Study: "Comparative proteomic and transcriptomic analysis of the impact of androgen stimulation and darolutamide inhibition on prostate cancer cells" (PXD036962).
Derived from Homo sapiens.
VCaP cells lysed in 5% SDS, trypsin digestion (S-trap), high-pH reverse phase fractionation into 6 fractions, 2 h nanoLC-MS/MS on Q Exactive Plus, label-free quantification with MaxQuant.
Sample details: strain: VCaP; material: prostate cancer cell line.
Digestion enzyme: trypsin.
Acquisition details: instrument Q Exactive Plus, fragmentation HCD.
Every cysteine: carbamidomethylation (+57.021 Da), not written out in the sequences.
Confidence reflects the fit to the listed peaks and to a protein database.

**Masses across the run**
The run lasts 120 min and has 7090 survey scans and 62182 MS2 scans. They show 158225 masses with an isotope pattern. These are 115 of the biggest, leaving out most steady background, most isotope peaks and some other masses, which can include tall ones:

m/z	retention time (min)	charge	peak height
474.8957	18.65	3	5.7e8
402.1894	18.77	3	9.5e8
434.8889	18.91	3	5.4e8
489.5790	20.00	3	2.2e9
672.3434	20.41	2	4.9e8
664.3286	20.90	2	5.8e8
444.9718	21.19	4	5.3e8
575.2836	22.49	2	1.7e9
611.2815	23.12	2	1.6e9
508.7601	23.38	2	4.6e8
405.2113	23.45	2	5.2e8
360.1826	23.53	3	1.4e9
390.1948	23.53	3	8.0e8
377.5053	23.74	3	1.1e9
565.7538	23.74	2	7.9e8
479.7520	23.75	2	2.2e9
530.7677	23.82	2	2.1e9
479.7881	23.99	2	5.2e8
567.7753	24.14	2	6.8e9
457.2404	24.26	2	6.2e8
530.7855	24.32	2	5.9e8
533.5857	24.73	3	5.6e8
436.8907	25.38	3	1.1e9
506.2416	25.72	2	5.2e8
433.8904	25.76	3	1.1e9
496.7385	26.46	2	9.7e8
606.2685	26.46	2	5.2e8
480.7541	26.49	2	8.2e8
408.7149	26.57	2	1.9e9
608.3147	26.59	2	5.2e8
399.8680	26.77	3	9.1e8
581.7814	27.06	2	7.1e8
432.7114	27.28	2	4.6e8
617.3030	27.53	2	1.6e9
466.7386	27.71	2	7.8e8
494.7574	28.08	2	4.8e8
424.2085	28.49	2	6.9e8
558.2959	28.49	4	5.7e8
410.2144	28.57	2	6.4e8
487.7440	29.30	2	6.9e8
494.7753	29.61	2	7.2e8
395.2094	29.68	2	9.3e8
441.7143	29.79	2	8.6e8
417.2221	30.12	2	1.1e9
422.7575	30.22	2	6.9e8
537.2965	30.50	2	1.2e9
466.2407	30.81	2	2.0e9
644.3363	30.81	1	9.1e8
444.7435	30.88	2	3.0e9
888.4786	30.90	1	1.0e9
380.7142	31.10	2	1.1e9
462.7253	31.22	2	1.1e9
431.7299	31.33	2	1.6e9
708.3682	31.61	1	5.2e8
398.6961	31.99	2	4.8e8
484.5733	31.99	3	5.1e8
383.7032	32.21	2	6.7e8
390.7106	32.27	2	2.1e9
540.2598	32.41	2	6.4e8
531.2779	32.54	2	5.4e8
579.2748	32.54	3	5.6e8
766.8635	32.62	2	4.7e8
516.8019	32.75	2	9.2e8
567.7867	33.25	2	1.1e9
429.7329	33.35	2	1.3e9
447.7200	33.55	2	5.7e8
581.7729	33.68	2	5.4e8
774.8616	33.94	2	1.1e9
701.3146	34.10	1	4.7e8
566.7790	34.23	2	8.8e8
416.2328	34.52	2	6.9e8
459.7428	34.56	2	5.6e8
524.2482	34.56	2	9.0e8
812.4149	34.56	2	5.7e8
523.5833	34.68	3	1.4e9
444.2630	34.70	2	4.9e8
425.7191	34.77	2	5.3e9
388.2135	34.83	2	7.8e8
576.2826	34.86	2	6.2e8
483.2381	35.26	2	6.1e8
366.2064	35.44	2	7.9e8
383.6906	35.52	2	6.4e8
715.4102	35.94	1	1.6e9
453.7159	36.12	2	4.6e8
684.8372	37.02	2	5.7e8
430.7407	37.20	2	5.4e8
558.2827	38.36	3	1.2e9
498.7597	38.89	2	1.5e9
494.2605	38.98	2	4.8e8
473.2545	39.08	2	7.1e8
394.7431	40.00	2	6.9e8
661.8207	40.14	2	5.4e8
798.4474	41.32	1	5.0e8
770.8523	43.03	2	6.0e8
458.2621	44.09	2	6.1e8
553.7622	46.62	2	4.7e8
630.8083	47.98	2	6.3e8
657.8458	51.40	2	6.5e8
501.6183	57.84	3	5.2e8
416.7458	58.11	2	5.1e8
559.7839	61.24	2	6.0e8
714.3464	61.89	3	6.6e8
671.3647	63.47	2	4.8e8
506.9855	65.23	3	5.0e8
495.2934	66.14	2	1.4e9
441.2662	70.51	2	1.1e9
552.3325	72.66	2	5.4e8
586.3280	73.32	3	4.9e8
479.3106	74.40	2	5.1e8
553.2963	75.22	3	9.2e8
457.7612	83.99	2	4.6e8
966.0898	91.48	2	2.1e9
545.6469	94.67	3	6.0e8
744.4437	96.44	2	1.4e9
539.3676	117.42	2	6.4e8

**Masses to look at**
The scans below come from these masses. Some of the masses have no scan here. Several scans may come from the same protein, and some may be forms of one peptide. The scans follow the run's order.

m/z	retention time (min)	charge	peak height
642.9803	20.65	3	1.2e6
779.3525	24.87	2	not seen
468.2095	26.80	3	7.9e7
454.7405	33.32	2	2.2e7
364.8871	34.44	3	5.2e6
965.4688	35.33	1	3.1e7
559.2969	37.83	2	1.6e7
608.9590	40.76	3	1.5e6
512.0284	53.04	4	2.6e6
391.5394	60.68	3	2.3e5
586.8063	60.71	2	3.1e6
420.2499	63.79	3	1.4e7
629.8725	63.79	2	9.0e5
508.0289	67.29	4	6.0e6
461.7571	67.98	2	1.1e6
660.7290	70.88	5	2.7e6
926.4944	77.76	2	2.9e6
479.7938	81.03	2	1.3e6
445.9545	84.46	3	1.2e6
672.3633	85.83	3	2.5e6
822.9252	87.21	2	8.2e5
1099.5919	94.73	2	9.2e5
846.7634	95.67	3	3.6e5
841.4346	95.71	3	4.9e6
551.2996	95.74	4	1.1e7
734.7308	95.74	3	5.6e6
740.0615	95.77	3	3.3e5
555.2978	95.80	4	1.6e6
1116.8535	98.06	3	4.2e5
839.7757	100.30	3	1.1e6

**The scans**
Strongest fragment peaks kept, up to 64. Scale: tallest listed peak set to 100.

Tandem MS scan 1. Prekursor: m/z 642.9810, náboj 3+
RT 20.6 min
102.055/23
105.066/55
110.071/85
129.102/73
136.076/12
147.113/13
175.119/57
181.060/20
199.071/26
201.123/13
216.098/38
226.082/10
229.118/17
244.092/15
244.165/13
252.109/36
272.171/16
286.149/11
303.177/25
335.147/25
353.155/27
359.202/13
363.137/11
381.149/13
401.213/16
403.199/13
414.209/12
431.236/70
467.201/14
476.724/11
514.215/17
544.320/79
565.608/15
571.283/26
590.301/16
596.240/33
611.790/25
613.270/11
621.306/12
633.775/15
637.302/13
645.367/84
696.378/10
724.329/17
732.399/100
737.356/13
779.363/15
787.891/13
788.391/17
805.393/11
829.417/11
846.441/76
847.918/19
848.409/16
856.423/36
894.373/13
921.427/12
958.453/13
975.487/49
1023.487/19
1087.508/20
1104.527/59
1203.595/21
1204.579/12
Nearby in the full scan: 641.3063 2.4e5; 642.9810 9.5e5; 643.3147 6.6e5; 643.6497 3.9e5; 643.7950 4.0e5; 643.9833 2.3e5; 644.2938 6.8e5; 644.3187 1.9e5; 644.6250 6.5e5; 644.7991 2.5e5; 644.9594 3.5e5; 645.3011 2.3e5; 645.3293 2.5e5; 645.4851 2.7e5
Fragment annotation: y1 +R (175.12) | y2 +Q (303.18) | y3 +Q (431.24) | y4 +L (544.32) | y5 +T (645.37) | y6 +S (732.40) | y7 +N (846.44) | y8 +E (975.49) | y9 +E (1104.53) | y10 +V (1203.60) | y13++ +NEK (787.89) | y14++ +H (856.42) | y14+++ (571.28) | b2 +SQ (216.10) | b3 +H (353.16) | b4 +N (467.20) | b5 +E (596.24) | b6 +K (724.33) | b8++ +VE (476.72) | y2-NH3 (286.15) | y3-NH3 (414.21) | y7-NH3 (829.42) | y8-NH3 (958.45) | y9-NH3 (1087.51) | b2-NH3 (199.07) | b3-H2O (335.15) | b7-H2O (805.39) | b7-H2O++ (403.20) | precursor-NH3+++ (637.30) | internal VE-CO (201.12) | internal NE-H2O (226.08) | internal VE (229.12) | internal NE (244.09) | internal HN (252.11) | internal HNE (381.15) | imm(E) (102.06) | imm(H) (110.07) | y13++ isotope (788.39)
Assignment: SQHNEKVEENSTLQQR
ID confidence: 99%
From: Cingulin-like protein 1 (CGNL1, Q0VF96)

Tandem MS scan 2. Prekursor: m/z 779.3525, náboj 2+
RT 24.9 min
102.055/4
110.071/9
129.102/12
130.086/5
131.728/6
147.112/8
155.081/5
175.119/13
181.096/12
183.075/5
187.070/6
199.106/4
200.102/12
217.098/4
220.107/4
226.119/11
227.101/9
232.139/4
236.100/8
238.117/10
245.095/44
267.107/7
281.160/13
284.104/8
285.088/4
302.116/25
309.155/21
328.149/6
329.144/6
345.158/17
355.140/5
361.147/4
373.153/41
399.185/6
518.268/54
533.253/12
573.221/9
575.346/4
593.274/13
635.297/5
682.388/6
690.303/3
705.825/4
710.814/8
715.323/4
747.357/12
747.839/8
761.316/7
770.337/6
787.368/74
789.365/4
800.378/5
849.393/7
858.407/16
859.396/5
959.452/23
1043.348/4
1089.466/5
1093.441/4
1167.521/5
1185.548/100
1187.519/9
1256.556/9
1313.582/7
Fragment annotation: y1 +R (175.12) | y6 (518.27) | y9 +PGD (787.37) | y10 +A (858.41) | y11 +T (959.45) | y13 +PE (1185.55) | y13++ (593.27) | y16++ +PGA (705.83) | b2 +M[+15.9949]P (245.10) | b3 +G (302.12) | b4 +A (373.15) | b2-CH4SO (181.10) | b3-CH4SO (238.12) | b3-H2O (284.10) | b4-CH4SO (309.16) | b4-H2O (355.14) | a2 (217.10) | a4 (345.16) | precursor-H2O++ (770.34) | internal PG (155.08) | internal PE-CO (199.11) | internal AGA (200.10) | internal PGA (226.12) | internal PE (227.10) | internal PET (328.15) | internal APET (399.19) | imm(E) (102.06)
Assignment: M[+15.9949]PGAPETAPGDGAGASR
ID confidence: 99%
From: Rho-associated protein kinase 2 (ROCK2, O75116)

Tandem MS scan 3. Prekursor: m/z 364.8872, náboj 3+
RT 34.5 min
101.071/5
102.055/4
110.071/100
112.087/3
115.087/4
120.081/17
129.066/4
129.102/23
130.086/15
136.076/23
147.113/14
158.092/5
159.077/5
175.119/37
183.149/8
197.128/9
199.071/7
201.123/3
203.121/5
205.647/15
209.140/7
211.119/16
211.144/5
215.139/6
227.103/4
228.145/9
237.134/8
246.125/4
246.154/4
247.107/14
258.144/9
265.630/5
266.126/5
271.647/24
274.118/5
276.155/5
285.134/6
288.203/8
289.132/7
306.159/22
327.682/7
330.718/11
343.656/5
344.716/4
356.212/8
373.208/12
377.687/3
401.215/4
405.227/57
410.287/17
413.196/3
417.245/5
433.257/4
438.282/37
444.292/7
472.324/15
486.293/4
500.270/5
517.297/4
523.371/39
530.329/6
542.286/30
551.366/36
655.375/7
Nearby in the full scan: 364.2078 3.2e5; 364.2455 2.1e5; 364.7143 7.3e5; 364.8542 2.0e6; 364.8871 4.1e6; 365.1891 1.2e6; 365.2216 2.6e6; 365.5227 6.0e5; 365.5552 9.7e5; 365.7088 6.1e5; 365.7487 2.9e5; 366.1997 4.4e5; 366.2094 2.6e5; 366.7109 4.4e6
Fragment annotation: y1 +R (175.12) | y2 +M (306.16) | y3 +V (405.23) | y4 +H (542.29) | y4++ (271.65) | y5 +L (655.38) | y7++ +PL (433.26) | b2 +AR (228.15) | b4 +PL (438.28) | b5 +L (551.37) | b6++ +H (344.72) | y1-NH3 (158.09) | y2-NH3 (289.13) | b2-NH3 (211.12) | a4 (410.29) | a5 (523.37) | internal PL-CO (183.15) | internal HV-CO (209.14) | internal PL (211.14) | internal HV (237.13) | imm(H) (110.07) | imm(R-NH3) (112.09)
Assignment: ARPLLHVMR
ID confidence: 99%
From: Brefeldin A-inhibited guanine nucleotide-exchange protein 3 (ARFGEF3, Q5TH69)

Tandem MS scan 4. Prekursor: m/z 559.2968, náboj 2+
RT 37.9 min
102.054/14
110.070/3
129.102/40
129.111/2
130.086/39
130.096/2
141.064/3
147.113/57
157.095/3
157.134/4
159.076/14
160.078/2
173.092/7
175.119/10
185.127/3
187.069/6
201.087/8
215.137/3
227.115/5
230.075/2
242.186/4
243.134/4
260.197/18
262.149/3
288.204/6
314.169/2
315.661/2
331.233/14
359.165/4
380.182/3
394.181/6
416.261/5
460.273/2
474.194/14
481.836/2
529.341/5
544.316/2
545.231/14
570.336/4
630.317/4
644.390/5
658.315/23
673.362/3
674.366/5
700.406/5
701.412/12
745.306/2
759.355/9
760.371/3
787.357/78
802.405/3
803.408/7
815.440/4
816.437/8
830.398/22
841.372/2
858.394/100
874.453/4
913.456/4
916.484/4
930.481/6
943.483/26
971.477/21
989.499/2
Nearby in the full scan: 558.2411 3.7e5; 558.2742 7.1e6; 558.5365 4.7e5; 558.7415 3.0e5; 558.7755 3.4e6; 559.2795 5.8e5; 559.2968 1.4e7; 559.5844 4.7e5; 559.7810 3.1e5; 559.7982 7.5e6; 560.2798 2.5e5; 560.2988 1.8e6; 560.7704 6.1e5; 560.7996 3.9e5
Fragment annotation: y1 +K (147.11) | y2 +I (260.20) | y3 +A (331.23) | y4 +E (460.27) | y6 +AL (644.39) | y8 +DD (874.45) | b3 +SRD (359.17) | b4 +D (474.19) | b5 +A (545.23) | b6 +L (658.32) | b7 +E (787.36) | b7++ (394.18) | b8 +A (858.39) | b9 +I (971.48) | y1-H2O (129.10) | y1-NH3 (130.09) | y2-H2O (242.19) | b2-NH3 (227.12) | b8-NH3 (841.37) | a6 (630.32) | a8 (830.40) | a9 (943.48) | internal AL-CO (157.13) | internal DA-CO (159.08) | internal EA-CO (173.09) | internal AL (185.13) | internal DA (187.07) | internal EA (201.09) | internal LE-CO (215.14) | internal LE (243.13) | internal ALE (314.17) | imm(E) (102.05) | internal DA-CO isotope (160.08)
Assignment: SRDDALEAIK
ID confidence: 99%
From: Synergin gamma (SYNRG, Q9UMZ2)

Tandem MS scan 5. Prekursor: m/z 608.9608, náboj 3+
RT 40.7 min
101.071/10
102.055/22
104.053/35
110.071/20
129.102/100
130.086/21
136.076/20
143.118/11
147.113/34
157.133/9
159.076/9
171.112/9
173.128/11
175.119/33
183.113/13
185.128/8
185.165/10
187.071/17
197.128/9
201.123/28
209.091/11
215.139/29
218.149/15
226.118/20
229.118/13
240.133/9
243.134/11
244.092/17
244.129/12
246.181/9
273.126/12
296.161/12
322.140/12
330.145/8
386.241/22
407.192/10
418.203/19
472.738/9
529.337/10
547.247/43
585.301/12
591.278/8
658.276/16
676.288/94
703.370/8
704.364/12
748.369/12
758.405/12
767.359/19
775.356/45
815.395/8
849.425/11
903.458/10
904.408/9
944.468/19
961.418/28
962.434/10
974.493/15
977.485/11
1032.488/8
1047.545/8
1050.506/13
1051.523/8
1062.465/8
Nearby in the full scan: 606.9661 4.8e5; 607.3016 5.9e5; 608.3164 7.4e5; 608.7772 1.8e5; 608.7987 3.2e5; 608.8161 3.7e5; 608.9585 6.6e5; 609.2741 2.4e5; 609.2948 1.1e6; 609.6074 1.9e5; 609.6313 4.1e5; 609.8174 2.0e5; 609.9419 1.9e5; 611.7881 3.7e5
Fragment annotation: y1 +R (175.12) | y3 +NE (418.20) | y4 +E (547.25) | y5 +E (676.29) | y6 +V (775.36) | y7 +E (904.41) | y8 +G (961.42) | y9 +T (1062.47) | b2 +DK (244.13) | b3 +Y (407.19) | b9 (1050.51) | y5-H2O (658.28) | b2-H2O (226.12) | b8-H2O (903.46) | b9-H2O (1032.49) | imm(E) (102.06) | imm(Y) (136.08)
Assignment: DKYKDLTGEVEENER
ID confidence: 99%
From: Synergin gamma (SYNRG, Q9UMZ2)

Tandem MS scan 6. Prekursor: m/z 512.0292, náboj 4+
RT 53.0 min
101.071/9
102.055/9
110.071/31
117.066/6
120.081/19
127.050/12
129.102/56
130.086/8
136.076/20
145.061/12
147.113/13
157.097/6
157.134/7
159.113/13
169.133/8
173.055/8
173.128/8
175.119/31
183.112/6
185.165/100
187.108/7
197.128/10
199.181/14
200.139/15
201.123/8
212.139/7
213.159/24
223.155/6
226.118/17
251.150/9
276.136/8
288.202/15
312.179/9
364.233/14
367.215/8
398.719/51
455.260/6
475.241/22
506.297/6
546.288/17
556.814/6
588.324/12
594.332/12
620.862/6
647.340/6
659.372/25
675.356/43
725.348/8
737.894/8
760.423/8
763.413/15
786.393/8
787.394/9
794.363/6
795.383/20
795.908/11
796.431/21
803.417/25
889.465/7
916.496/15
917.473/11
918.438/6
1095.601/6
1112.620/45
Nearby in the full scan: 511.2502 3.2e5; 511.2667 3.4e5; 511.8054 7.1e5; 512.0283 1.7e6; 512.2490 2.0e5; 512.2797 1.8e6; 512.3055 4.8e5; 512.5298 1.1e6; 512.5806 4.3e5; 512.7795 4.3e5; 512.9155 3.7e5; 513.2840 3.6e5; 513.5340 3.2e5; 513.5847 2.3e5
Fragment annotation: y1 +R (175.12) | y2 +H (312.18) | y3 +Y (475.24) | y4 +L (588.32) | y5 +S (675.36) | y6 +Q (803.42) | y7 +L (916.50) | y9 +PV (1112.62) | y9++ (556.81) | y10++ +K (620.86) | y12++ +SM[+15.9949] (737.89) | b2 +LV (213.16) | y6-NH3 (786.39) | y9-NH3 (1095.60) | a2 (185.17) | internal GS-CO (117.07) | internal GS-H2O (127.05) | internal VG-CO (129.10) | internal GS (145.06) | internal VG (157.10) | internal SV-CO (159.11) | internal PV-CO (169.13) | internal SL-CO (173.13) | internal SL-H2O (183.11) | internal SV (187.11) | internal PV (197.13) | internal SL (201.12) | internal M[+15.9949]K (276.14) | imm(Q) (101.07) | imm(H) (110.07) | imm(Y) (136.08)
Assignment: LVGSVDSM[+15.9949]KPVLQSLYHR
ID confidence: 99%
From: Brefeldin A-inhibited guanine nucleotide-exchange protein 3 (ARFGEF3, Q5TH69)

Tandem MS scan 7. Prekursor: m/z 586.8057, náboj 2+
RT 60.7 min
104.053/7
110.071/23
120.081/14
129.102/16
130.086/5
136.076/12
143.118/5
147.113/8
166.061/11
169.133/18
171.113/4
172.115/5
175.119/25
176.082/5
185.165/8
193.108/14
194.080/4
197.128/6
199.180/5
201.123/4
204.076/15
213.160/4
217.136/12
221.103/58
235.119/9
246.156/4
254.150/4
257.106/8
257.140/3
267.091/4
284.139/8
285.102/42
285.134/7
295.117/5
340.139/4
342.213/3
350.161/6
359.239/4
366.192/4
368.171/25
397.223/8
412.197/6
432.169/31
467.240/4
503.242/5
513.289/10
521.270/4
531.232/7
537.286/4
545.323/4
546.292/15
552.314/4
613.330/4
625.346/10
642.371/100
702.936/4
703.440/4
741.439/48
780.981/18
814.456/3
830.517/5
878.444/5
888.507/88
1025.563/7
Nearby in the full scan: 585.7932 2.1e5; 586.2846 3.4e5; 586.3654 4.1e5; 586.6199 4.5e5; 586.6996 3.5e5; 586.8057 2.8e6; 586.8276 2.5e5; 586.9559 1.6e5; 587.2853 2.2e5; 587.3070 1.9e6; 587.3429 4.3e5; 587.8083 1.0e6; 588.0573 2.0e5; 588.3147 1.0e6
Fragment annotation: y1 +R (175.12) | y2 +A (246.16) | y3 +L (359.24) | y4 +W (545.32) | y5 +P (642.37) | y6 +V (741.44) | y7 +F (888.51) | y8 +H (1025.56) | y8++ (513.29) | b2 +M[+15.9949]H (285.10) | b3 +F (432.17) | b4 +V (531.23) | y3-NH3 (342.21) | y5-NH3 (625.35) | b2-CH4SO (221.10) | b2-H2O (267.09) | b3-CH4SO (368.17) | b4-CH4SO (467.24) | a2 (257.11) | a4 (503.24) | internal VP-CO (169.13) | internal VP (197.13) | internal HF-CO (257.14) | internal PW (284.14) | internal HF (285.13) | internal PWL (397.22) | imm(M) (104.05) | imm(H) (110.07) | imm(F) (120.08)
Assignment: M[+15.9949]HFVPWLAR
ID confidence: 99%
From: Large ribosomal subunit protein mL37 (MRPL37, Q9BZE1)

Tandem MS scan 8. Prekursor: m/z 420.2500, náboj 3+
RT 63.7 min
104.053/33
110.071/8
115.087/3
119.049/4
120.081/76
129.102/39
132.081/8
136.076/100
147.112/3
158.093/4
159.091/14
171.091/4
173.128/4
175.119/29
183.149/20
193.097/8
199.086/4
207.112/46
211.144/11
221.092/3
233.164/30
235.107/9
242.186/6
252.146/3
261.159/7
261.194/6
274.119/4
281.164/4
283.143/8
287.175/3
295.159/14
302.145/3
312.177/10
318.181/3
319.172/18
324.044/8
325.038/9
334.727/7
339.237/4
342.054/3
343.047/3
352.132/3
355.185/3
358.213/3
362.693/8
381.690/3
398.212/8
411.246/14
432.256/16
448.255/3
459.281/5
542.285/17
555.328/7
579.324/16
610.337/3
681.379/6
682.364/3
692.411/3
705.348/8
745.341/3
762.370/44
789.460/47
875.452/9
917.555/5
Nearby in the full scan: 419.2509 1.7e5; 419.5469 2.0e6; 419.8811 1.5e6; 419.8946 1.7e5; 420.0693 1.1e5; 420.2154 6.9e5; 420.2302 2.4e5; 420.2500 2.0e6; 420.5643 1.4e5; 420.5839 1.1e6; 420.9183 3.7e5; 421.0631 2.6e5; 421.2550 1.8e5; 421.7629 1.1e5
Fragment annotation: y1 +R (175.12) | y3 +SG (319.17) | y4 +L (432.26) | y5 +F (579.32) | y6 +I (692.41) | y7 +P (789.46) | y8 +K (917.56) | y8++ (459.28) | y1-NH3 (158.09) | y3-NH3 (302.15) | y5-H2O++ (281.16) | internal PLK (339.24) | internal PIF (358.21) | imm(M) (104.05) | imm(F) (120.08)
Assignment: MPLKPIFLSGR
ID confidence: 99%
From: Brefeldin A-inhibited guanine nucleotide-exchange protein 3 (ARFGEF3, Q5TH69)

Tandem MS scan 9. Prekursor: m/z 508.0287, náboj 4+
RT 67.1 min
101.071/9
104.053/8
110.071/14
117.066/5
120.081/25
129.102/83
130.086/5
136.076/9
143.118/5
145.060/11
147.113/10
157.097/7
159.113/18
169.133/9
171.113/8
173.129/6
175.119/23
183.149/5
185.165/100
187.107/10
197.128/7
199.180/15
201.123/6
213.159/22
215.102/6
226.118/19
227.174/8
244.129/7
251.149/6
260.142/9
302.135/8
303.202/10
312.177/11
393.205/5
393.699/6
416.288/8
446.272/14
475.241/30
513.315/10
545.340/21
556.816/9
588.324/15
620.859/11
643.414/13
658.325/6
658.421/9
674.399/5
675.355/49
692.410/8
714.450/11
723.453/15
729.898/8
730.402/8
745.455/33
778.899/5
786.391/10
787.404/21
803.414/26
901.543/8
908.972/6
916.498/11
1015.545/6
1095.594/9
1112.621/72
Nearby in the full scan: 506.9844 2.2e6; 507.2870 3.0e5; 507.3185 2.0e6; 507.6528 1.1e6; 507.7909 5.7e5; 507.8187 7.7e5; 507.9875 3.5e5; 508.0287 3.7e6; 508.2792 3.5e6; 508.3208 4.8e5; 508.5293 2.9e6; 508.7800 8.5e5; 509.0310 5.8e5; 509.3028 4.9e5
Relative to scan 6, the neutral mass is about 16.00 Da lighter. The peaks in common include that scan's y3, y4, y5, y6, y7, y9, y9++ and y10++. Shifted by that mass, divided by the ion's charge: that scan's y12++ to 729.90.
Fragment annotation: y1 +R (175.12) | y2 +H (312.18) | y3 +Y (475.24) | y4 +L (588.32) | y5 +S (675.36) | y6 +Q (803.41) | y7 +L (916.50) | y9 +PV (1112.62) | y9++ (556.82) | y10++ +K (620.86) | y12++ +SM (729.90) | y13++ +D (787.40) | y16++ +GSV (908.97) | b2 +LV (213.16) | y5-NH3 (658.33) | y6-NH3 (786.39) | y6-H2O++ (393.21) | y6-NH3++ (393.70) | y13-NH3++ (778.90) | b11-H2O (1095.59) | a2 (185.17) | internal GS-CO (117.07) | internal VG-CO (129.10) | internal GS (145.06) | internal VG (157.10) | internal SV-CO (159.11) | internal PV-CO (169.13) | internal SL-CO (173.13) | internal SV (187.11) | internal PV (197.13) | internal SL (201.12) | internal VD (215.10) | internal VGS-H2O (226.12) | internal VGS (244.13) | internal MK (260.14) | internal SVD (302.14) | imm(Q) (101.07) | imm(M) (104.05) | imm(H) (110.07) | imm(Y) (136.08) | y12++ isotope (730.40)
Assignment: LVGSVDSMKPVLQSLYHR
ID confidence: 99%
From: Brefeldin A-inhibited guanine nucleotide-exchange protein 3 (ARFGEF3, Q5TH69)
Apparently also in the isolation window: LLIHQSLAGGIIGVK/3 at m/z 506.99, with y1 (147.11) | b2 (227.17) | y3 (303.20) | y4 (416.29) | y7 (643.41) | b6 (692.41) | y8 (714.45)

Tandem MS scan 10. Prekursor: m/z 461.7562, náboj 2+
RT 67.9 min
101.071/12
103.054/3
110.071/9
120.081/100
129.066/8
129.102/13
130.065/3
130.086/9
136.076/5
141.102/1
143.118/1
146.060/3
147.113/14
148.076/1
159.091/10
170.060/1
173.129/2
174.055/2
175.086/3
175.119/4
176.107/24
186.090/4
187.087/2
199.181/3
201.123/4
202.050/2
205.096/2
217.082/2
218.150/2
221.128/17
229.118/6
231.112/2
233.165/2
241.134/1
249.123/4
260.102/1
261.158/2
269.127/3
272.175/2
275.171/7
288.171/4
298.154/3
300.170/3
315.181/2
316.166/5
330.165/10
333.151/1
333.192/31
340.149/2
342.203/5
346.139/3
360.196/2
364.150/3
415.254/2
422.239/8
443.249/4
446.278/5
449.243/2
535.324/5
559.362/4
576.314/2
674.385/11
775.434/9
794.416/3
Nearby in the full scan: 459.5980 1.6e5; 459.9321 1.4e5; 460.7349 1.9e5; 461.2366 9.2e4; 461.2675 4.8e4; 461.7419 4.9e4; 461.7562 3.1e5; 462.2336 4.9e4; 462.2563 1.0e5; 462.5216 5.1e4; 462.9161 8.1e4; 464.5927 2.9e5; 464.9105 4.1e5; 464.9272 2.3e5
Fragment annotation: y1 +K (147.11) | y2 +W (333.19) | y3 +I (446.28) | y4 +L (559.36) | y5 +D (674.39) | y6 +T (775.43) | b2 +FT (249.12) | b3 +D (364.15) | y1-H2O (129.10) | y1-NH3 (130.09) | y2-H2O (315.18) | y2-NH3 (316.17) | b2-H2O (231.11) | b3-H2O (346.14) | a2 (221.13) | internal DL-CO (201.12) | internal TD (217.08) | internal DL (229.12) | internal IW-CO (272.18) | internal IW (300.17) | internal TDL (330.17) | internal DLI (342.20) | internal TDLI (443.25) | imm(F) (120.08) | imm(W) (159.09)
Assignment: FTDLIWK
ID confidence: 99%
From: Brefeldin A-inhibited guanine nucleotide-exchange protein 3 (ARFGEF3, Q5TH69)

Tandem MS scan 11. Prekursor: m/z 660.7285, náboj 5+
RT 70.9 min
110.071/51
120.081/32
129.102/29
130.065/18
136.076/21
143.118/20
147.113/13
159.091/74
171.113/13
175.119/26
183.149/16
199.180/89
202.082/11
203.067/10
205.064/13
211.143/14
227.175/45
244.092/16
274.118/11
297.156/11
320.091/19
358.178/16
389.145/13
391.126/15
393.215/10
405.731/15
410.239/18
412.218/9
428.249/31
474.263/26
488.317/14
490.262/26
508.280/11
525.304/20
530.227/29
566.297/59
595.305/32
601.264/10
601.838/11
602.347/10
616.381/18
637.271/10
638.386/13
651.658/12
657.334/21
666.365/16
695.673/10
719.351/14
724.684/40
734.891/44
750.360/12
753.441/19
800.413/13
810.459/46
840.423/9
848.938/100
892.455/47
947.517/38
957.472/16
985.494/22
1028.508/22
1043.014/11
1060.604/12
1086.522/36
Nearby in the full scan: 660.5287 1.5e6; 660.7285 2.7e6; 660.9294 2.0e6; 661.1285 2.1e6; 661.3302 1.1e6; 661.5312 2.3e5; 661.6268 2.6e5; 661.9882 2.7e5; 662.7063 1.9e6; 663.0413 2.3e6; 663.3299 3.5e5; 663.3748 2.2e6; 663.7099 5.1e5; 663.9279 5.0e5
Fragment annotation: no assignments
Assignment: no peptide assigned

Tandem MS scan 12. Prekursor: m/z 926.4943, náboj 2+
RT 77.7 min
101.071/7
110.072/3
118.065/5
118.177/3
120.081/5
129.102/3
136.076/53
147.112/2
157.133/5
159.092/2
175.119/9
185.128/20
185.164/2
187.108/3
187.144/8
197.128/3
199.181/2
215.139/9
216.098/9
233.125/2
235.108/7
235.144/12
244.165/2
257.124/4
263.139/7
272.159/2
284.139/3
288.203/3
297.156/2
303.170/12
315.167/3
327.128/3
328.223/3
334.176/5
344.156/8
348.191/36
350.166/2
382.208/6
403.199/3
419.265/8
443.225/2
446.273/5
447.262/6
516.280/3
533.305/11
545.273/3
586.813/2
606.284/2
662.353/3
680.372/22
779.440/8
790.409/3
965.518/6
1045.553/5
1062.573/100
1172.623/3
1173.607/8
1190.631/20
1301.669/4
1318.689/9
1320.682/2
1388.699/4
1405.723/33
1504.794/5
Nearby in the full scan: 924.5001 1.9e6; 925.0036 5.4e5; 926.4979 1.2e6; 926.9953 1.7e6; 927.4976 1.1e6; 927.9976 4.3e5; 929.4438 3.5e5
Fragment annotation: y1 +R (175.12) | y2 +L (288.20) | y4 +GT (446.27) | y5 +S (533.31) | y6 +F (680.37) | y7 +V (779.44) | y8 +W (965.52) | y9 +P (1062.57) | y10 +Q (1190.63) | y11 +Q (1318.69) | y12 +S (1405.72) | y13 +V (1504.79) | b2 +IA (185.13) | b3 +Y (348.19) | b4 +V (447.26) | b6 +SQ (662.35) | b7 +Q (790.41) | y9-NH3 (1045.55) | y10-NH3 (1173.61) | y10-H2O++ (586.81) | b5-H2O (516.28) | b11-H2O (1301.67) | b12-H2O (1388.70) | a2 (157.13) | a4 (419.27) | internal VS (187.11) | internal TL-CO (187.14) | internal TL-H2O (197.13) | internal TL (215.14) | internal SQ (216.10) | internal AY (235.11) | internal YV-CO (235.14) | internal QQ (257.12) | internal YV (263.14) | internal GTL (272.16) | internal PW (284.14) | internal VSQ-H2O (297.16) | internal VSQ (315.17) | internal AYV (334.18) | internal SQQ (344.16) | internal VSQQ (443.23) | imm(Q) (101.07) | imm(F) (120.08) | imm(Y) (136.08) | imm(W) (159.09)
Assignment: IAYVSQQPWVFSGTLR
ID confidence: 99%
From: ATP-binding cassette sub-family C member 4 (ABCC4, O15439)

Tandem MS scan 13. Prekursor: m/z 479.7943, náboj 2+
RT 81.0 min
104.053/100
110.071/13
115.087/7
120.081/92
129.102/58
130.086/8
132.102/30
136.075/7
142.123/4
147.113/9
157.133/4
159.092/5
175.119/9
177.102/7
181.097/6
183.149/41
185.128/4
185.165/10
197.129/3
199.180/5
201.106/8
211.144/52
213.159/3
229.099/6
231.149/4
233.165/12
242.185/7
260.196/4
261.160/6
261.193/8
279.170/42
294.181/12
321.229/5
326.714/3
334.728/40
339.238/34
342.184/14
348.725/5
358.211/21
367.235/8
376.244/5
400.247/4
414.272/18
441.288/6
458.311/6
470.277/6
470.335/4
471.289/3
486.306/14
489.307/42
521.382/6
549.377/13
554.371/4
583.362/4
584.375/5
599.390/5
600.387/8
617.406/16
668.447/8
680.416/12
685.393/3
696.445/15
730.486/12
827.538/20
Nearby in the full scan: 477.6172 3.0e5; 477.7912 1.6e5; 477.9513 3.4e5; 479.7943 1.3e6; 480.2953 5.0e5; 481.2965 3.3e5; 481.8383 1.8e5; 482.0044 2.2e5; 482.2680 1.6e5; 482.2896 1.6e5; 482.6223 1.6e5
Compared with scan 8, this peptide measures about 300.15 Da lighter. Moved by the same mass: that scan's y4 to 132.10 (y1 here), y5 to 279.17 (y2 here), y7 to 489.31 (y4 here), y8 to 617.41 (y5 here).
Fragment annotation: y1 +L (132.10) | y2 +F (279.17) | y4 +PI (489.31) | y5 +K (617.41) | y6 +L (730.49) | y7 +P (827.54) | y7++ (414.27) | b2 +MP (229.10) | b3 +L (342.18) | b4 +K (470.28) | b6 +PI (680.42) | y2-H2O (261.16) | a2 (201.11) | internal PL-CO (183.15) | internal PL (211.14) | internal LK (242.19) | internal PLK (339.24) | internal PIF (358.21) | internal KPIF (486.31) | internal PLKPI (549.38) | internal PLKPIF (696.45) | imm(M) (104.05) | imm(F) (120.08)
Assignment: MPLKPIFL
ID confidence: 99%
From: Brefeldin A-inhibited guanine nucleotide-exchange protein 3 (ARFGEF3, Q5TH69)

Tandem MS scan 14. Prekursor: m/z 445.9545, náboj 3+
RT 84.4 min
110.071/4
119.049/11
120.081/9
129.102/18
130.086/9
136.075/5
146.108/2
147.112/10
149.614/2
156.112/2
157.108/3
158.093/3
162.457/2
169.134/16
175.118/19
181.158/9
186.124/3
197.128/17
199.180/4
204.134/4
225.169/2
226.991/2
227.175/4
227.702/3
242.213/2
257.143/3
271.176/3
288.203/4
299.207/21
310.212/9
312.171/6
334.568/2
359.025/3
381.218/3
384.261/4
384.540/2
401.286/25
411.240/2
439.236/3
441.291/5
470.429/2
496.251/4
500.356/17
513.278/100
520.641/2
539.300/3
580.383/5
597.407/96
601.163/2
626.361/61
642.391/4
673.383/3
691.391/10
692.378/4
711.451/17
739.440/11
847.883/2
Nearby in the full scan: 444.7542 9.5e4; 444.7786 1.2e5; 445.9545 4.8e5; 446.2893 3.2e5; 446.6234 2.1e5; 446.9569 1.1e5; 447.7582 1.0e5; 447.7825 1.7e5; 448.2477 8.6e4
Fragment annotation: y1 +R (175.12) | y2 +L (288.20) | y3 +L (401.29) | y4 +V (500.36) | y5 +P (597.41) | y5++ (299.21) | b4 (513.28) | b4++ (257.14) | b5 +L (626.36) | b6 +I (739.44) | y1-H2O (157.11) | y1-NH3 (158.09) | y2-NH3 (271.18) | y3-NH3 (384.26) | y5-NH3 (580.38) | b4-NH3 (496.25) | a6 (711.45) | internal PV-CO (169.13) | internal PV (197.13) | internal LI-CO (199.18) | internal LI (227.18) | internal IPV (310.21)
Assignment: RIQDLIPVLLR
ID confidence: 99%
From: Atypical kinase COQ8B, mitochondrial (COQ8B, Q96D53)

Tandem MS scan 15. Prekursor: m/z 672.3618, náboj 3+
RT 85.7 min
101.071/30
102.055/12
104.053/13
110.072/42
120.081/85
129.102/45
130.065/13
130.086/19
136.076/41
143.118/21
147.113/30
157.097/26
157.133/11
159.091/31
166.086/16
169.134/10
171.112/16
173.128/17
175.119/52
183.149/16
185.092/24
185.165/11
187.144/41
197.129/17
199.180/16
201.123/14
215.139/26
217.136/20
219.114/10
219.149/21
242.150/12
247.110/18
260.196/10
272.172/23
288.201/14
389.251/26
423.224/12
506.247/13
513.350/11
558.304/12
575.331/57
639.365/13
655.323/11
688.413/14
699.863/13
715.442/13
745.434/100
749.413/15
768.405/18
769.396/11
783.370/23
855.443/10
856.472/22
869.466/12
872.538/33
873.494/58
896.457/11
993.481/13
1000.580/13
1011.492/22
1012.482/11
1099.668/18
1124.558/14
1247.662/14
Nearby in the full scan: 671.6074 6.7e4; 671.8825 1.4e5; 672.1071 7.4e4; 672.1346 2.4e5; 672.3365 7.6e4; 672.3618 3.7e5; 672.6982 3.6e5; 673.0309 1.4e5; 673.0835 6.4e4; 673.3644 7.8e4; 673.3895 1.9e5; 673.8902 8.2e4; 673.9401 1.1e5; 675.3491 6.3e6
Fragment annotation: y1 +R (175.12) | y2 +I (288.20) | y3 +T (389.25) | y4 +W (575.33) | y5 +L (688.41) | y6 +G (745.43) | y7 +Q (873.49) | y11 (1247.66) | y13++ +HL (749.41) | b2 +SP (185.09) | b6 (655.32) | b7 +L (768.41) | b8 +S (855.44) | y4-NH3 (558.30) | y7-NH3 (856.47) | b10-H2O (1011.49) | b10-H2O++ (506.25) | a2 (157.10) | internal GL-CO (143.12) | internal PV-CO (169.13) | internal GL (171.11) | internal LS-CO (173.13) | internal TI-CO (187.14) | internal PV (197.13) | internal LS (201.12) | internal TI (215.14) | internal LQ (242.15) | imm(Q) (101.07) | imm(H) (110.07) | imm(F) (120.08) | imm(W) (159.09)
Assignment: SPVFSHLSSSLQGLWTIR
ID confidence: 99%
From: ATP-binding cassette sub-family C member 4 (ABCC4, O15439)

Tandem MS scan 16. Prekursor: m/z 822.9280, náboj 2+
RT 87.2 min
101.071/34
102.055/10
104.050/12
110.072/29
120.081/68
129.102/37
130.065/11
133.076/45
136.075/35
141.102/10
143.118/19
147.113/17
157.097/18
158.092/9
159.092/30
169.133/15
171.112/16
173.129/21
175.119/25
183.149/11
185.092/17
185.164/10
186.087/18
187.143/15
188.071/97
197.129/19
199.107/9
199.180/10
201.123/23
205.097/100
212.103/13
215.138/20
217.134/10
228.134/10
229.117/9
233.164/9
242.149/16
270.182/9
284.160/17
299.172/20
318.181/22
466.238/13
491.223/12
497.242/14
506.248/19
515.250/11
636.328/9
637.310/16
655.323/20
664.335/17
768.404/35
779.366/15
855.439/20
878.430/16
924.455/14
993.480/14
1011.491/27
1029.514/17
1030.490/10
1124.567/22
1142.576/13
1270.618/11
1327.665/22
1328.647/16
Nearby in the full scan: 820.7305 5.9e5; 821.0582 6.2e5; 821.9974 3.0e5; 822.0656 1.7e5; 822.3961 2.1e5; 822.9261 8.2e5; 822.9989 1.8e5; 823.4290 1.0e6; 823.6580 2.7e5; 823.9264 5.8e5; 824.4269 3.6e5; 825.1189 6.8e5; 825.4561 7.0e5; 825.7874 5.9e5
Compared with scan 15, the neutral mass is about 370.22 Da lighter. Recurring here: scan 15's b2, b6, b7 and b8. Moved by the same mass: scan 15's y5 to 318.18 (y2 here).
Fragment annotation: y1 +W (205.10) | y2 +L (318.18) | b2 +SP (185.09) | b3 +V (284.16) | b6 +FSH (655.32) | b7 +L (768.40) | b8 +S (855.44) | b10++ +SS (515.25) | b11 +L (1142.58) | b13 +QG (1327.67) | b13++ (664.34) | b6-H2O (637.31) | b9-H2O (924.46) | b10-H2O (1011.49) | b10-H2O++ (506.25) | b11-H2O (1124.57) | a2 (157.10) | internal GL-CO (143.12) | internal QG-CO (158.09) | internal PV-CO (169.13) | internal GL (171.11) | internal LS-CO (173.13) | internal QG (186.09) | internal PV (197.13) | internal LS (201.12) | internal LQ (242.15) | internal LQG (299.17) | imm(Q) (101.07) | imm(H) (110.07) | imm(F) (120.08) | imm(W) (159.09)
Assignment: SPVFSHLSSSLQGLW
ID confidence: 99%
From: ATP-binding cassette sub-family C member 4 (ABCC4, O15439)

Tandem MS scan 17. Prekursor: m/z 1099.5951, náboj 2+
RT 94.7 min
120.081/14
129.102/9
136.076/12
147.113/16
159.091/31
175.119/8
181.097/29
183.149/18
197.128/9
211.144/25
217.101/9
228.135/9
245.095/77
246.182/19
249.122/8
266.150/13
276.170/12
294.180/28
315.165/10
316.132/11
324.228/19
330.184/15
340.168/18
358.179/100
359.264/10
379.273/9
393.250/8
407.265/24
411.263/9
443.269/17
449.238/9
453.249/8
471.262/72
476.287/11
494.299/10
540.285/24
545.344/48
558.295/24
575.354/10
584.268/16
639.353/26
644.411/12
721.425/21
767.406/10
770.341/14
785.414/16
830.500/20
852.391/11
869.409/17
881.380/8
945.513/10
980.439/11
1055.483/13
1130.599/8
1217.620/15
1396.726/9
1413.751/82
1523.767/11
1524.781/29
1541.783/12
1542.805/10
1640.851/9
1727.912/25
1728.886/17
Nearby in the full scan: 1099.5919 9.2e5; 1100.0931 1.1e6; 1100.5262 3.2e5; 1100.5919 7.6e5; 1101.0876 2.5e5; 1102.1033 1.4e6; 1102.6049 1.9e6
Fragment annotation: y1 +K (147.11) | y2 +V (246.18) | y3 +L (359.26) | y4 +W (545.34) | y5 +V (644.41) | y6 +W (830.50) | y7 +D (945.51) | y9 +NA (1130.60) | y10 +S (1217.62) | y12 +PV (1413.75) | y15 +SVQ (1727.91) | b2 +M[+15.9949]P (245.10) | b3 +L (358.18) | b4 +L (471.26) | b5 +S (558.30) | b7 +VQ (785.41) | y1-H2O (129.10) | y12-NH3 (1396.73) | y13-NH3 (1524.78) | b2-CH4SO (181.10) | b3-CH4SO (294.18) | b3-H2O (340.17) | b4-CH4SO (407.27) | b4-H2O (453.25) | b5-CH4SO (494.30) | b5-H2O (540.29) | b6-H2O (639.35) | b7-CH4SO (721.43) | b7-H2O (767.41) | a2 (217.10) | a3 (330.18) | a4 (443.27) | internal PL-CO (183.15) | internal PV (197.13) | internal PL (211.14) | internal VQ (228.14) | internal SVQ (315.17) | internal PLL (324.23) | internal PVSNAD (584.27) | imm(W) (159.09)
Assignment: M[+15.9949]PLLSVQPVSNADWVWLVK
ID confidence: 90%
From: Brefeldin A-inhibited guanine nucleotide-exchange protein 3 (ARFGEF3, Q5TH69)

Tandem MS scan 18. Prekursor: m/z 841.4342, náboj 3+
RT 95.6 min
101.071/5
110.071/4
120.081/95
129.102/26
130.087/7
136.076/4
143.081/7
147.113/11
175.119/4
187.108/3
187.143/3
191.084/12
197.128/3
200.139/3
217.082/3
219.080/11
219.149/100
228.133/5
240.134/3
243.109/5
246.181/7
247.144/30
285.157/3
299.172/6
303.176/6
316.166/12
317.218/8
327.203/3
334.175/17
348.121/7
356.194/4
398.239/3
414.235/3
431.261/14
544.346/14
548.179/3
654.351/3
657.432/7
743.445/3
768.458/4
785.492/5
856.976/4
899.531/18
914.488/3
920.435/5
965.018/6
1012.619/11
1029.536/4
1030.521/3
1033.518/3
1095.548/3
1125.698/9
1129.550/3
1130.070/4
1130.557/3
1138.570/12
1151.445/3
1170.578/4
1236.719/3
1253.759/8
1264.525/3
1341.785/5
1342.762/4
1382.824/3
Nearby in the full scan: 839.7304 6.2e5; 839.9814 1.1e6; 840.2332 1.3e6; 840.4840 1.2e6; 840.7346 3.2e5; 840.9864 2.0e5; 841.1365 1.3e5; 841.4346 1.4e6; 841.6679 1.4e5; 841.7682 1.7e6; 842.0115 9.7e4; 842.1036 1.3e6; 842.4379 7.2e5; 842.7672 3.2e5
Fragment annotation: y1 +K (147.11) | y2 +V (246.18) | y3 +A (317.22) | y4 +N (431.26) | y5 +L (544.35) | y6 +I (657.43) | y7 +Q (785.49) | y8 +N (899.53) | y9 +L (1012.62) | y10 +L (1125.70) | y11 +Q (1253.76) | y15++ (856.98) | y16++ +D (914.49) | y17++ +T (965.02) | y18++ +E (1029.54) | y20++ +SM (1138.57) | b2 +FV (247.14) | b3 +S (334.18) | y1-H2O (129.10) | y1-NH3 (130.09) | y4-NH3 (414.24) | y7-NH3 (768.46) | y11-NH3 (1236.72) | b3-H2O (316.17) | a2 (219.15) | internal VS (187.11) | internal SM-CO (191.08) | internal LN-CO (200.14) | internal TD (217.08) | internal SM (219.08) | internal LN (228.13) | internal NQ (243.11) | internal NAV (285.16) | internal LNA (299.17) | internal SME (348.12) | internal LNQ (356.19) | internal LNAV (398.24) | imm(Q) (101.07) | imm(F) (120.08)
Assignment: FVSMETDSDEKQLLNQILNAVK
ID confidence: 99%
From: Brefeldin A-inhibited guanine nucleotide-exchange protein 3 (ARFGEF3, Q5TH69)

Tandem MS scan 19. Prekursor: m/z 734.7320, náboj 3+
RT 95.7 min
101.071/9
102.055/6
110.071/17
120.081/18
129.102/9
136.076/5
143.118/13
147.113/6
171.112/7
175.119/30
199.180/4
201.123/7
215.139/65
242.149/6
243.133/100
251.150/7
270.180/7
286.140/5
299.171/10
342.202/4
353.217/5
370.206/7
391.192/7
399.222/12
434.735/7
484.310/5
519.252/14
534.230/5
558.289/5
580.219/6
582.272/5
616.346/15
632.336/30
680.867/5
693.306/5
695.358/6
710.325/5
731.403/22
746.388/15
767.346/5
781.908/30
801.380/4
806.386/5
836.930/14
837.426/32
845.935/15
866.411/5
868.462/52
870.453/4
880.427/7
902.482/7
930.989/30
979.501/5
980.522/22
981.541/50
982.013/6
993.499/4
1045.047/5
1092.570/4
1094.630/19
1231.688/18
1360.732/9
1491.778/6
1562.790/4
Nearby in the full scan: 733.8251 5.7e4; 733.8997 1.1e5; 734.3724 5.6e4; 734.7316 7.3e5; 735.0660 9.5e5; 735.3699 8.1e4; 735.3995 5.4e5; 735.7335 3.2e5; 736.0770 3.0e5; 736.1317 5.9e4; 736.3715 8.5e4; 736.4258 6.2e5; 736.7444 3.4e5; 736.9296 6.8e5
Fragment annotation: y1 +R (175.12) | y3 +TD (391.19) | y4 +Q (519.25) | y5 +L (632.34) | y6 +V (731.40) | y7 +H (868.46) | y7++ (434.74) | y8 +I (981.54) | y9 +L (1094.63) | y10 +H (1231.69) | y10++ (616.35) | y11 +E (1360.73) | y11++ (680.87) | y12 +M (1491.78) | y12++ (746.39) | y13++ +A (781.91) | y14++ +Q (845.94) | y15++ +I (902.48) | y16++ +G (930.99) | y17++ +V (980.52) | y18++ +E (1045.05) | b2 +LE (243.13) | b3 +V (342.20) | b4 +G (399.22) | y14-H2O++ (836.93) | y14-NH3++ (837.43) | a2 (215.14) | internal GI-CO (143.12) | internal GI (171.11) | internal IQ (242.15) | internal HL (251.15) | internal VGI (270.18) | internal EVG (286.14) | internal GIQ (299.17) | internal GIQA (370.21) | imm(Q) (101.07) | imm(E) (102.06) | imm(H) (110.07)
Assignment: LEVGIQAMEHLIHVLQTDR
ID confidence: 99%
From: General vesicular transport factor p115 (USO1, O60763)

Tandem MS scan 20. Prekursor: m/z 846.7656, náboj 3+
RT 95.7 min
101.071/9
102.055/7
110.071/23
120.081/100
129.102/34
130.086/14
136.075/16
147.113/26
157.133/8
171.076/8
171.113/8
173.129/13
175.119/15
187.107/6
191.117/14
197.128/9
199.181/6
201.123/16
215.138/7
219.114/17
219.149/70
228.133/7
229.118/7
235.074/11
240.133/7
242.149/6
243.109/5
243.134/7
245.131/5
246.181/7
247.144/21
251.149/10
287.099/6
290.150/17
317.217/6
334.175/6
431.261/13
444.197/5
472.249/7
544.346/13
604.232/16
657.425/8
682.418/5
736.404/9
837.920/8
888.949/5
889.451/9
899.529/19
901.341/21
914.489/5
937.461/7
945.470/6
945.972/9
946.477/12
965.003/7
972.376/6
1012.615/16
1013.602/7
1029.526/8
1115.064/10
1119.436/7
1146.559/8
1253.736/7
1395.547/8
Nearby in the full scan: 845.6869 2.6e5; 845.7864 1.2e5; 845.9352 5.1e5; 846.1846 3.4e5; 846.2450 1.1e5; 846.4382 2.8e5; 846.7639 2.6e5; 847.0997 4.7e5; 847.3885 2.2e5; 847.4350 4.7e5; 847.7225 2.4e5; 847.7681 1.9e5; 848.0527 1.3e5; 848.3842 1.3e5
Against scan 18, the neutral mass is about 15.99 Da heavier. Recurring here: that scan's y5, y6, y8, y9, y11, y16++, y17++ and y18++. Shifted by that mass, divided by the ion's charge: that scan's y20++ to 1146.56.
Fragment annotation: y1 +K (147.11) | y2 +V (246.18) | y3 +A (317.22) | y4 +N (431.26) | y5 +L (544.35) | y6 +I (657.43) | y8 +NQ (899.53) | y9 +L (1012.62) | y11 +QL (1253.74) | y16++ (914.49) | y17++ +T (965.00) | y18++ +E (1029.53) | y20++ +SM[+15.9949] (1146.56) | b2 +FV (247.14) | b3 +S (334.18) | y1-H2O (129.10) | y1-NH3 (130.09) | b12-H2O (1395.55) | a2 (219.15) | internal AV (171.11) | internal VS (187.11) | internal LN (228.13) | internal SM[+15.9949] (235.07) | internal QL (242.15) | internal NQ (243.11) | imm(Q) (101.07) | imm(E) (102.06) | imm(F) (120.08)
Assignment: FVSM[+15.9949]ETDSDEKQLLNQILNAVK
ID confidence: 99%
From: Brefeldin A-inhibited guanine nucleotide-exchange protein 3 (ARFGEF3, Q5TH69)

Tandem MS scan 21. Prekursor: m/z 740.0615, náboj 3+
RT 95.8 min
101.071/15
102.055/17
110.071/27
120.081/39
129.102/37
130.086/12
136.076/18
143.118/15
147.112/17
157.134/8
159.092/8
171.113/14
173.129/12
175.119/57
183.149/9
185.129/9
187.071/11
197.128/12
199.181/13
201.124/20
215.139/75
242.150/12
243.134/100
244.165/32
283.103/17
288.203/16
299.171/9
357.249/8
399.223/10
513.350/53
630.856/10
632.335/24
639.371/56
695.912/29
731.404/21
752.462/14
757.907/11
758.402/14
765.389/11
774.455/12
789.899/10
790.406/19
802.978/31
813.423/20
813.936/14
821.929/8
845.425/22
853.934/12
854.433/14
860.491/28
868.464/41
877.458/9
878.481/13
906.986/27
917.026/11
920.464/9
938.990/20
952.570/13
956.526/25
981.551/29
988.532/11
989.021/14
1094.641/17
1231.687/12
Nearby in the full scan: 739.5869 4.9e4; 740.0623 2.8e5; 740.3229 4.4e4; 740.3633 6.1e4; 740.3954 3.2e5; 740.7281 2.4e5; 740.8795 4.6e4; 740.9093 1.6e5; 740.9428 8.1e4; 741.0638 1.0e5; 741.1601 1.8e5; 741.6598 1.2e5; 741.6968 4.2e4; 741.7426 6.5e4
Compared with scan 19, this peptide measures about 15.99 Da heavier. The peaks in common include that scan's b2, b4, y1, y5, y6, y7, y8 and y10. Moved by the same mass, divided by the ion's charge: that scan's y13++ to 789.90, y14++ to 853.93, y16++ to 938.99.
Fragment annotation: y1 +R (175.12) | y5 (632.34) | y6 +V (731.40) | y7 +H (868.46) | y8 +I (981.55) | y10 +HL (1231.69) | y13++ +AM[+15.9949]E (789.90) | y14++ +Q (853.93) | y16++ +GI (938.99) | b2 +LE (243.13) | b4 +VG (399.22) | y13-CH4SO++ (757.91) | y14-NH3++ (845.43) | y16-CH4SO++ (906.99) | a2 (215.14) | internal GIQ (299.17) | imm(Q) (101.07) | imm(E) (102.06) | imm(H) (110.07) | y13-CH4SO++ isotope (758.40) | y13++ isotope (790.41) | y14++ isotope (854.43)
Assignment: LEVGIQAM[+15.9949]EHLIHVLQTDR
ID confidence: 99%
From: General vesicular transport factor p115 (USO1, O60763)

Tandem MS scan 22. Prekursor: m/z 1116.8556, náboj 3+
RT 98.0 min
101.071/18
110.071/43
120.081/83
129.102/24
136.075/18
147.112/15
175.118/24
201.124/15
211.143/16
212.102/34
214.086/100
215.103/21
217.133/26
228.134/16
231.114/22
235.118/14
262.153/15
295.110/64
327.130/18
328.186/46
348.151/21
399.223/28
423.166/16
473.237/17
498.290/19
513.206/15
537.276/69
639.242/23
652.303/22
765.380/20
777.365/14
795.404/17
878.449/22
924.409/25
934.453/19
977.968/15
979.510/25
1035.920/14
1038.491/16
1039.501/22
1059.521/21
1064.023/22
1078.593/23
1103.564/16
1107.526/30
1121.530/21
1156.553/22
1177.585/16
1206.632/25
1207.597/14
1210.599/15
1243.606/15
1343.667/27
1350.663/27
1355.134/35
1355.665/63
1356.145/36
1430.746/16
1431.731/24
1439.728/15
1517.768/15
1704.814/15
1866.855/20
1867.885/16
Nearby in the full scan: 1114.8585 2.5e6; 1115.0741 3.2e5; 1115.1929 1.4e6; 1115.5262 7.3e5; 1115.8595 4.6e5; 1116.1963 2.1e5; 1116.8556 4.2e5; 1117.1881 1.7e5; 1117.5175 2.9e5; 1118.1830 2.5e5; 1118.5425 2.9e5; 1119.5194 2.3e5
Fragment annotation: y1 +R (175.12) | y2 +S (262.15) | y5 +FGA (537.28) | y6 +D (652.30) | y7 +L (765.38) | y9 +TL (979.51) | y10 +V (1078.59) | y11 +Q (1206.63) | y13 +SH (1430.75) | y14 +S (1517.77) | y19++ (1064.02) | y21++ +AN (1156.55) | y24++ +PNW (1355.13) | b2 +FM[+15.9949] (295.11) | b3 +Q (423.17) | b5 +TD (639.24) | b2-CH4SO (231.11) | internal DPN (327.13) | internal DPNW (513.21) | imm(Q) (101.07) | imm(H) (110.07) | imm(F) (120.08) | imm(Y) (136.08)
Assignment: FM[+15.9949]QTDPNWANFLYDASSHQVTLLDFGASR isolated at M+1
ID confidence: 90%
From: Atypical kinase COQ8B, mitochondrial (COQ8B, Q96D53)

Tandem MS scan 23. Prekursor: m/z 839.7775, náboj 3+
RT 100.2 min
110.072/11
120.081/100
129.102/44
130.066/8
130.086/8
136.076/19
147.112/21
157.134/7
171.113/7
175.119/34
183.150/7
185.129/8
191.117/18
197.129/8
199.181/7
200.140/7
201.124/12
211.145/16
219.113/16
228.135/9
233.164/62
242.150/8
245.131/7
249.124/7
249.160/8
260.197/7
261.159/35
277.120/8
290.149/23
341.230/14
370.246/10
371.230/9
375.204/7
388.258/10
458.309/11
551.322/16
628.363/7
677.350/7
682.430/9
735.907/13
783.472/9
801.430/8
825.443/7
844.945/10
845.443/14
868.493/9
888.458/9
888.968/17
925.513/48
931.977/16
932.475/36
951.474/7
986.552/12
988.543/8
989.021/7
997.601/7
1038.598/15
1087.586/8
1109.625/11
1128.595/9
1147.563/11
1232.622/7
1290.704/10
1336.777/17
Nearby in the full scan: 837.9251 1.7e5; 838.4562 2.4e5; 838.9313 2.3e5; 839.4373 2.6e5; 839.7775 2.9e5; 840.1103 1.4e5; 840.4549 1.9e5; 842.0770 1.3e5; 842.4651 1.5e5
Fragment annotation: y1 +K (147.11) | y2 +L (260.20) | y3 +Q (388.26) | y4 +Y (551.32) | y7 +GFL (868.49) | y8 +G (925.51) | y9 +L (1038.60) | y10 +A (1109.63) | y20++ (1128.60) | b2 +LF (261.16) | b10 (1147.56) | y1-H2O (129.10) | y1-NH3 (130.09) | y3-H2O (370.25) | y3-NH3 (371.23) | a2 (233.16) | internal AL-CO (157.13) | internal LG (171.11) | internal AL (185.13) | internal LN-CO (200.14) | internal LN (228.14) | internal QL (242.15) | internal FE-CO (249.12) | internal FE (277.12) | internal LGGF (375.20) | imm(F) (120.08) | imm(Y) (136.08)
Assignment: LFEDATDKLNLM[+15.9949]ALGGFLYQLK isolated at M+1
ID confidence: 90%
From: Brefeldin A-inhibited guanine nucleotide-exchange protein 3 (ARFGEF3, Q5TH69)

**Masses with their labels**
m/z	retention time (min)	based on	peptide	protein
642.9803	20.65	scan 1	SQHNEKVEENSTLQQR	CGNL1
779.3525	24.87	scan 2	M[+15.9949]PGAPETAPGDGAGASR	ROCK2
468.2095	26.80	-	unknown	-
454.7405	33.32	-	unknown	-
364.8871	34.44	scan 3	ARPLLHVMR	ARFGEF3
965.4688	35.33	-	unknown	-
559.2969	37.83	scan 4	SRDDALEAIK	SYNRG
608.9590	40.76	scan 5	DKYKDLTGEVEENER	SYNRG
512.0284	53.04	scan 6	LVGSVDSM[+15.9949]KPVLQSLYHR	ARFGEF3
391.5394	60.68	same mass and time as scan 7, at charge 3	M[+15.9949]HFVPWLAR	MRPL37
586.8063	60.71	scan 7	M[+15.9949]HFVPWLAR	MRPL37
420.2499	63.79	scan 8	MPLKPIFLSGR	ARFGEF3
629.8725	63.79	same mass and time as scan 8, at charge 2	MPLKPIFLSGR	ARFGEF3
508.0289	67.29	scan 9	LVGSVDSMKPVLQSLYHR	ARFGEF3
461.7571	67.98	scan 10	FTDLIWK	ARFGEF3
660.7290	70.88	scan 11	unknown	-
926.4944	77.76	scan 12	IAYVSQQPWVFSGTLR	ABCC4
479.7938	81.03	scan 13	MPLKPIFL	ARFGEF3
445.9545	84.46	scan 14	RIQDLIPVLLR	COQ8B
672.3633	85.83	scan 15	SPVFSHLSSSLQGLWTIR	ABCC4
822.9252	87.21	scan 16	SPVFSHLSSSLQGLW	ABCC4
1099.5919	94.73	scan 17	M[+15.9949]PLLSVQPVSNADWVWLVK	ARFGEF3
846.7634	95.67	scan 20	FVSM[+15.9949]ETDSDEKQLLNQILNAVK	ARFGEF3
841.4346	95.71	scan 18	FVSMETDSDEKQLLNQILNAVK	ARFGEF3
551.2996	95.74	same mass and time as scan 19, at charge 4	LEVGIQAMEHLIHVLQTDR	USO1
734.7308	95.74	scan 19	LEVGIQAMEHLIHVLQTDR	USO1
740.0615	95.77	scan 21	LEVGIQAM[+15.9949]EHLIHVLQTDR	USO1
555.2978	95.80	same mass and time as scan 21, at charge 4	LEVGIQAM[+15.9949]EHLIHVLQTDR	USO1
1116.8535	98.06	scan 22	FM[+15.9949]QTDPNWANFLYDASSHQVTLLDFGASR isolated at M+1	COQ8B
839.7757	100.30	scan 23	LFEDATDKLNLM[+15.9949]ALGGFLYQLK isolated at M+1	ARFGEF3

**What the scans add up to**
- Scans 3, 6, 8, 9, 10, 13, 17, 18, 20 and 23: 8 peptides of Brefeldin A-inhibited guanine nucleotide-exchange protein 3 (ARFGEF3, Q5TH69). These scans cover residues 81-102, 252-258, 332-349, 1124-1145, 1197-1205, 1408-1418 and 1884-1902 of its 2177 residues.
- Scans 4 and 5: 2 peptides of Synergin gamma (SYNRG, Q9UMZ2). These scans cover residues 164-173 and 1112-1126 of its 1314 residues.
- Scans 12, 15 and 16: 3 peptides of ATP-binding cassette sub-family C member 4 (ABCC4, O15439). These scans cover residues 475-490 and 898-915 of its 1325 residues.
- Scans 14 and 22: 2 peptides of Atypical kinase COQ8B, mitochondrial (COQ8B, Q96D53). These scans cover residues 363-391 and 465-475 of its 544 residues.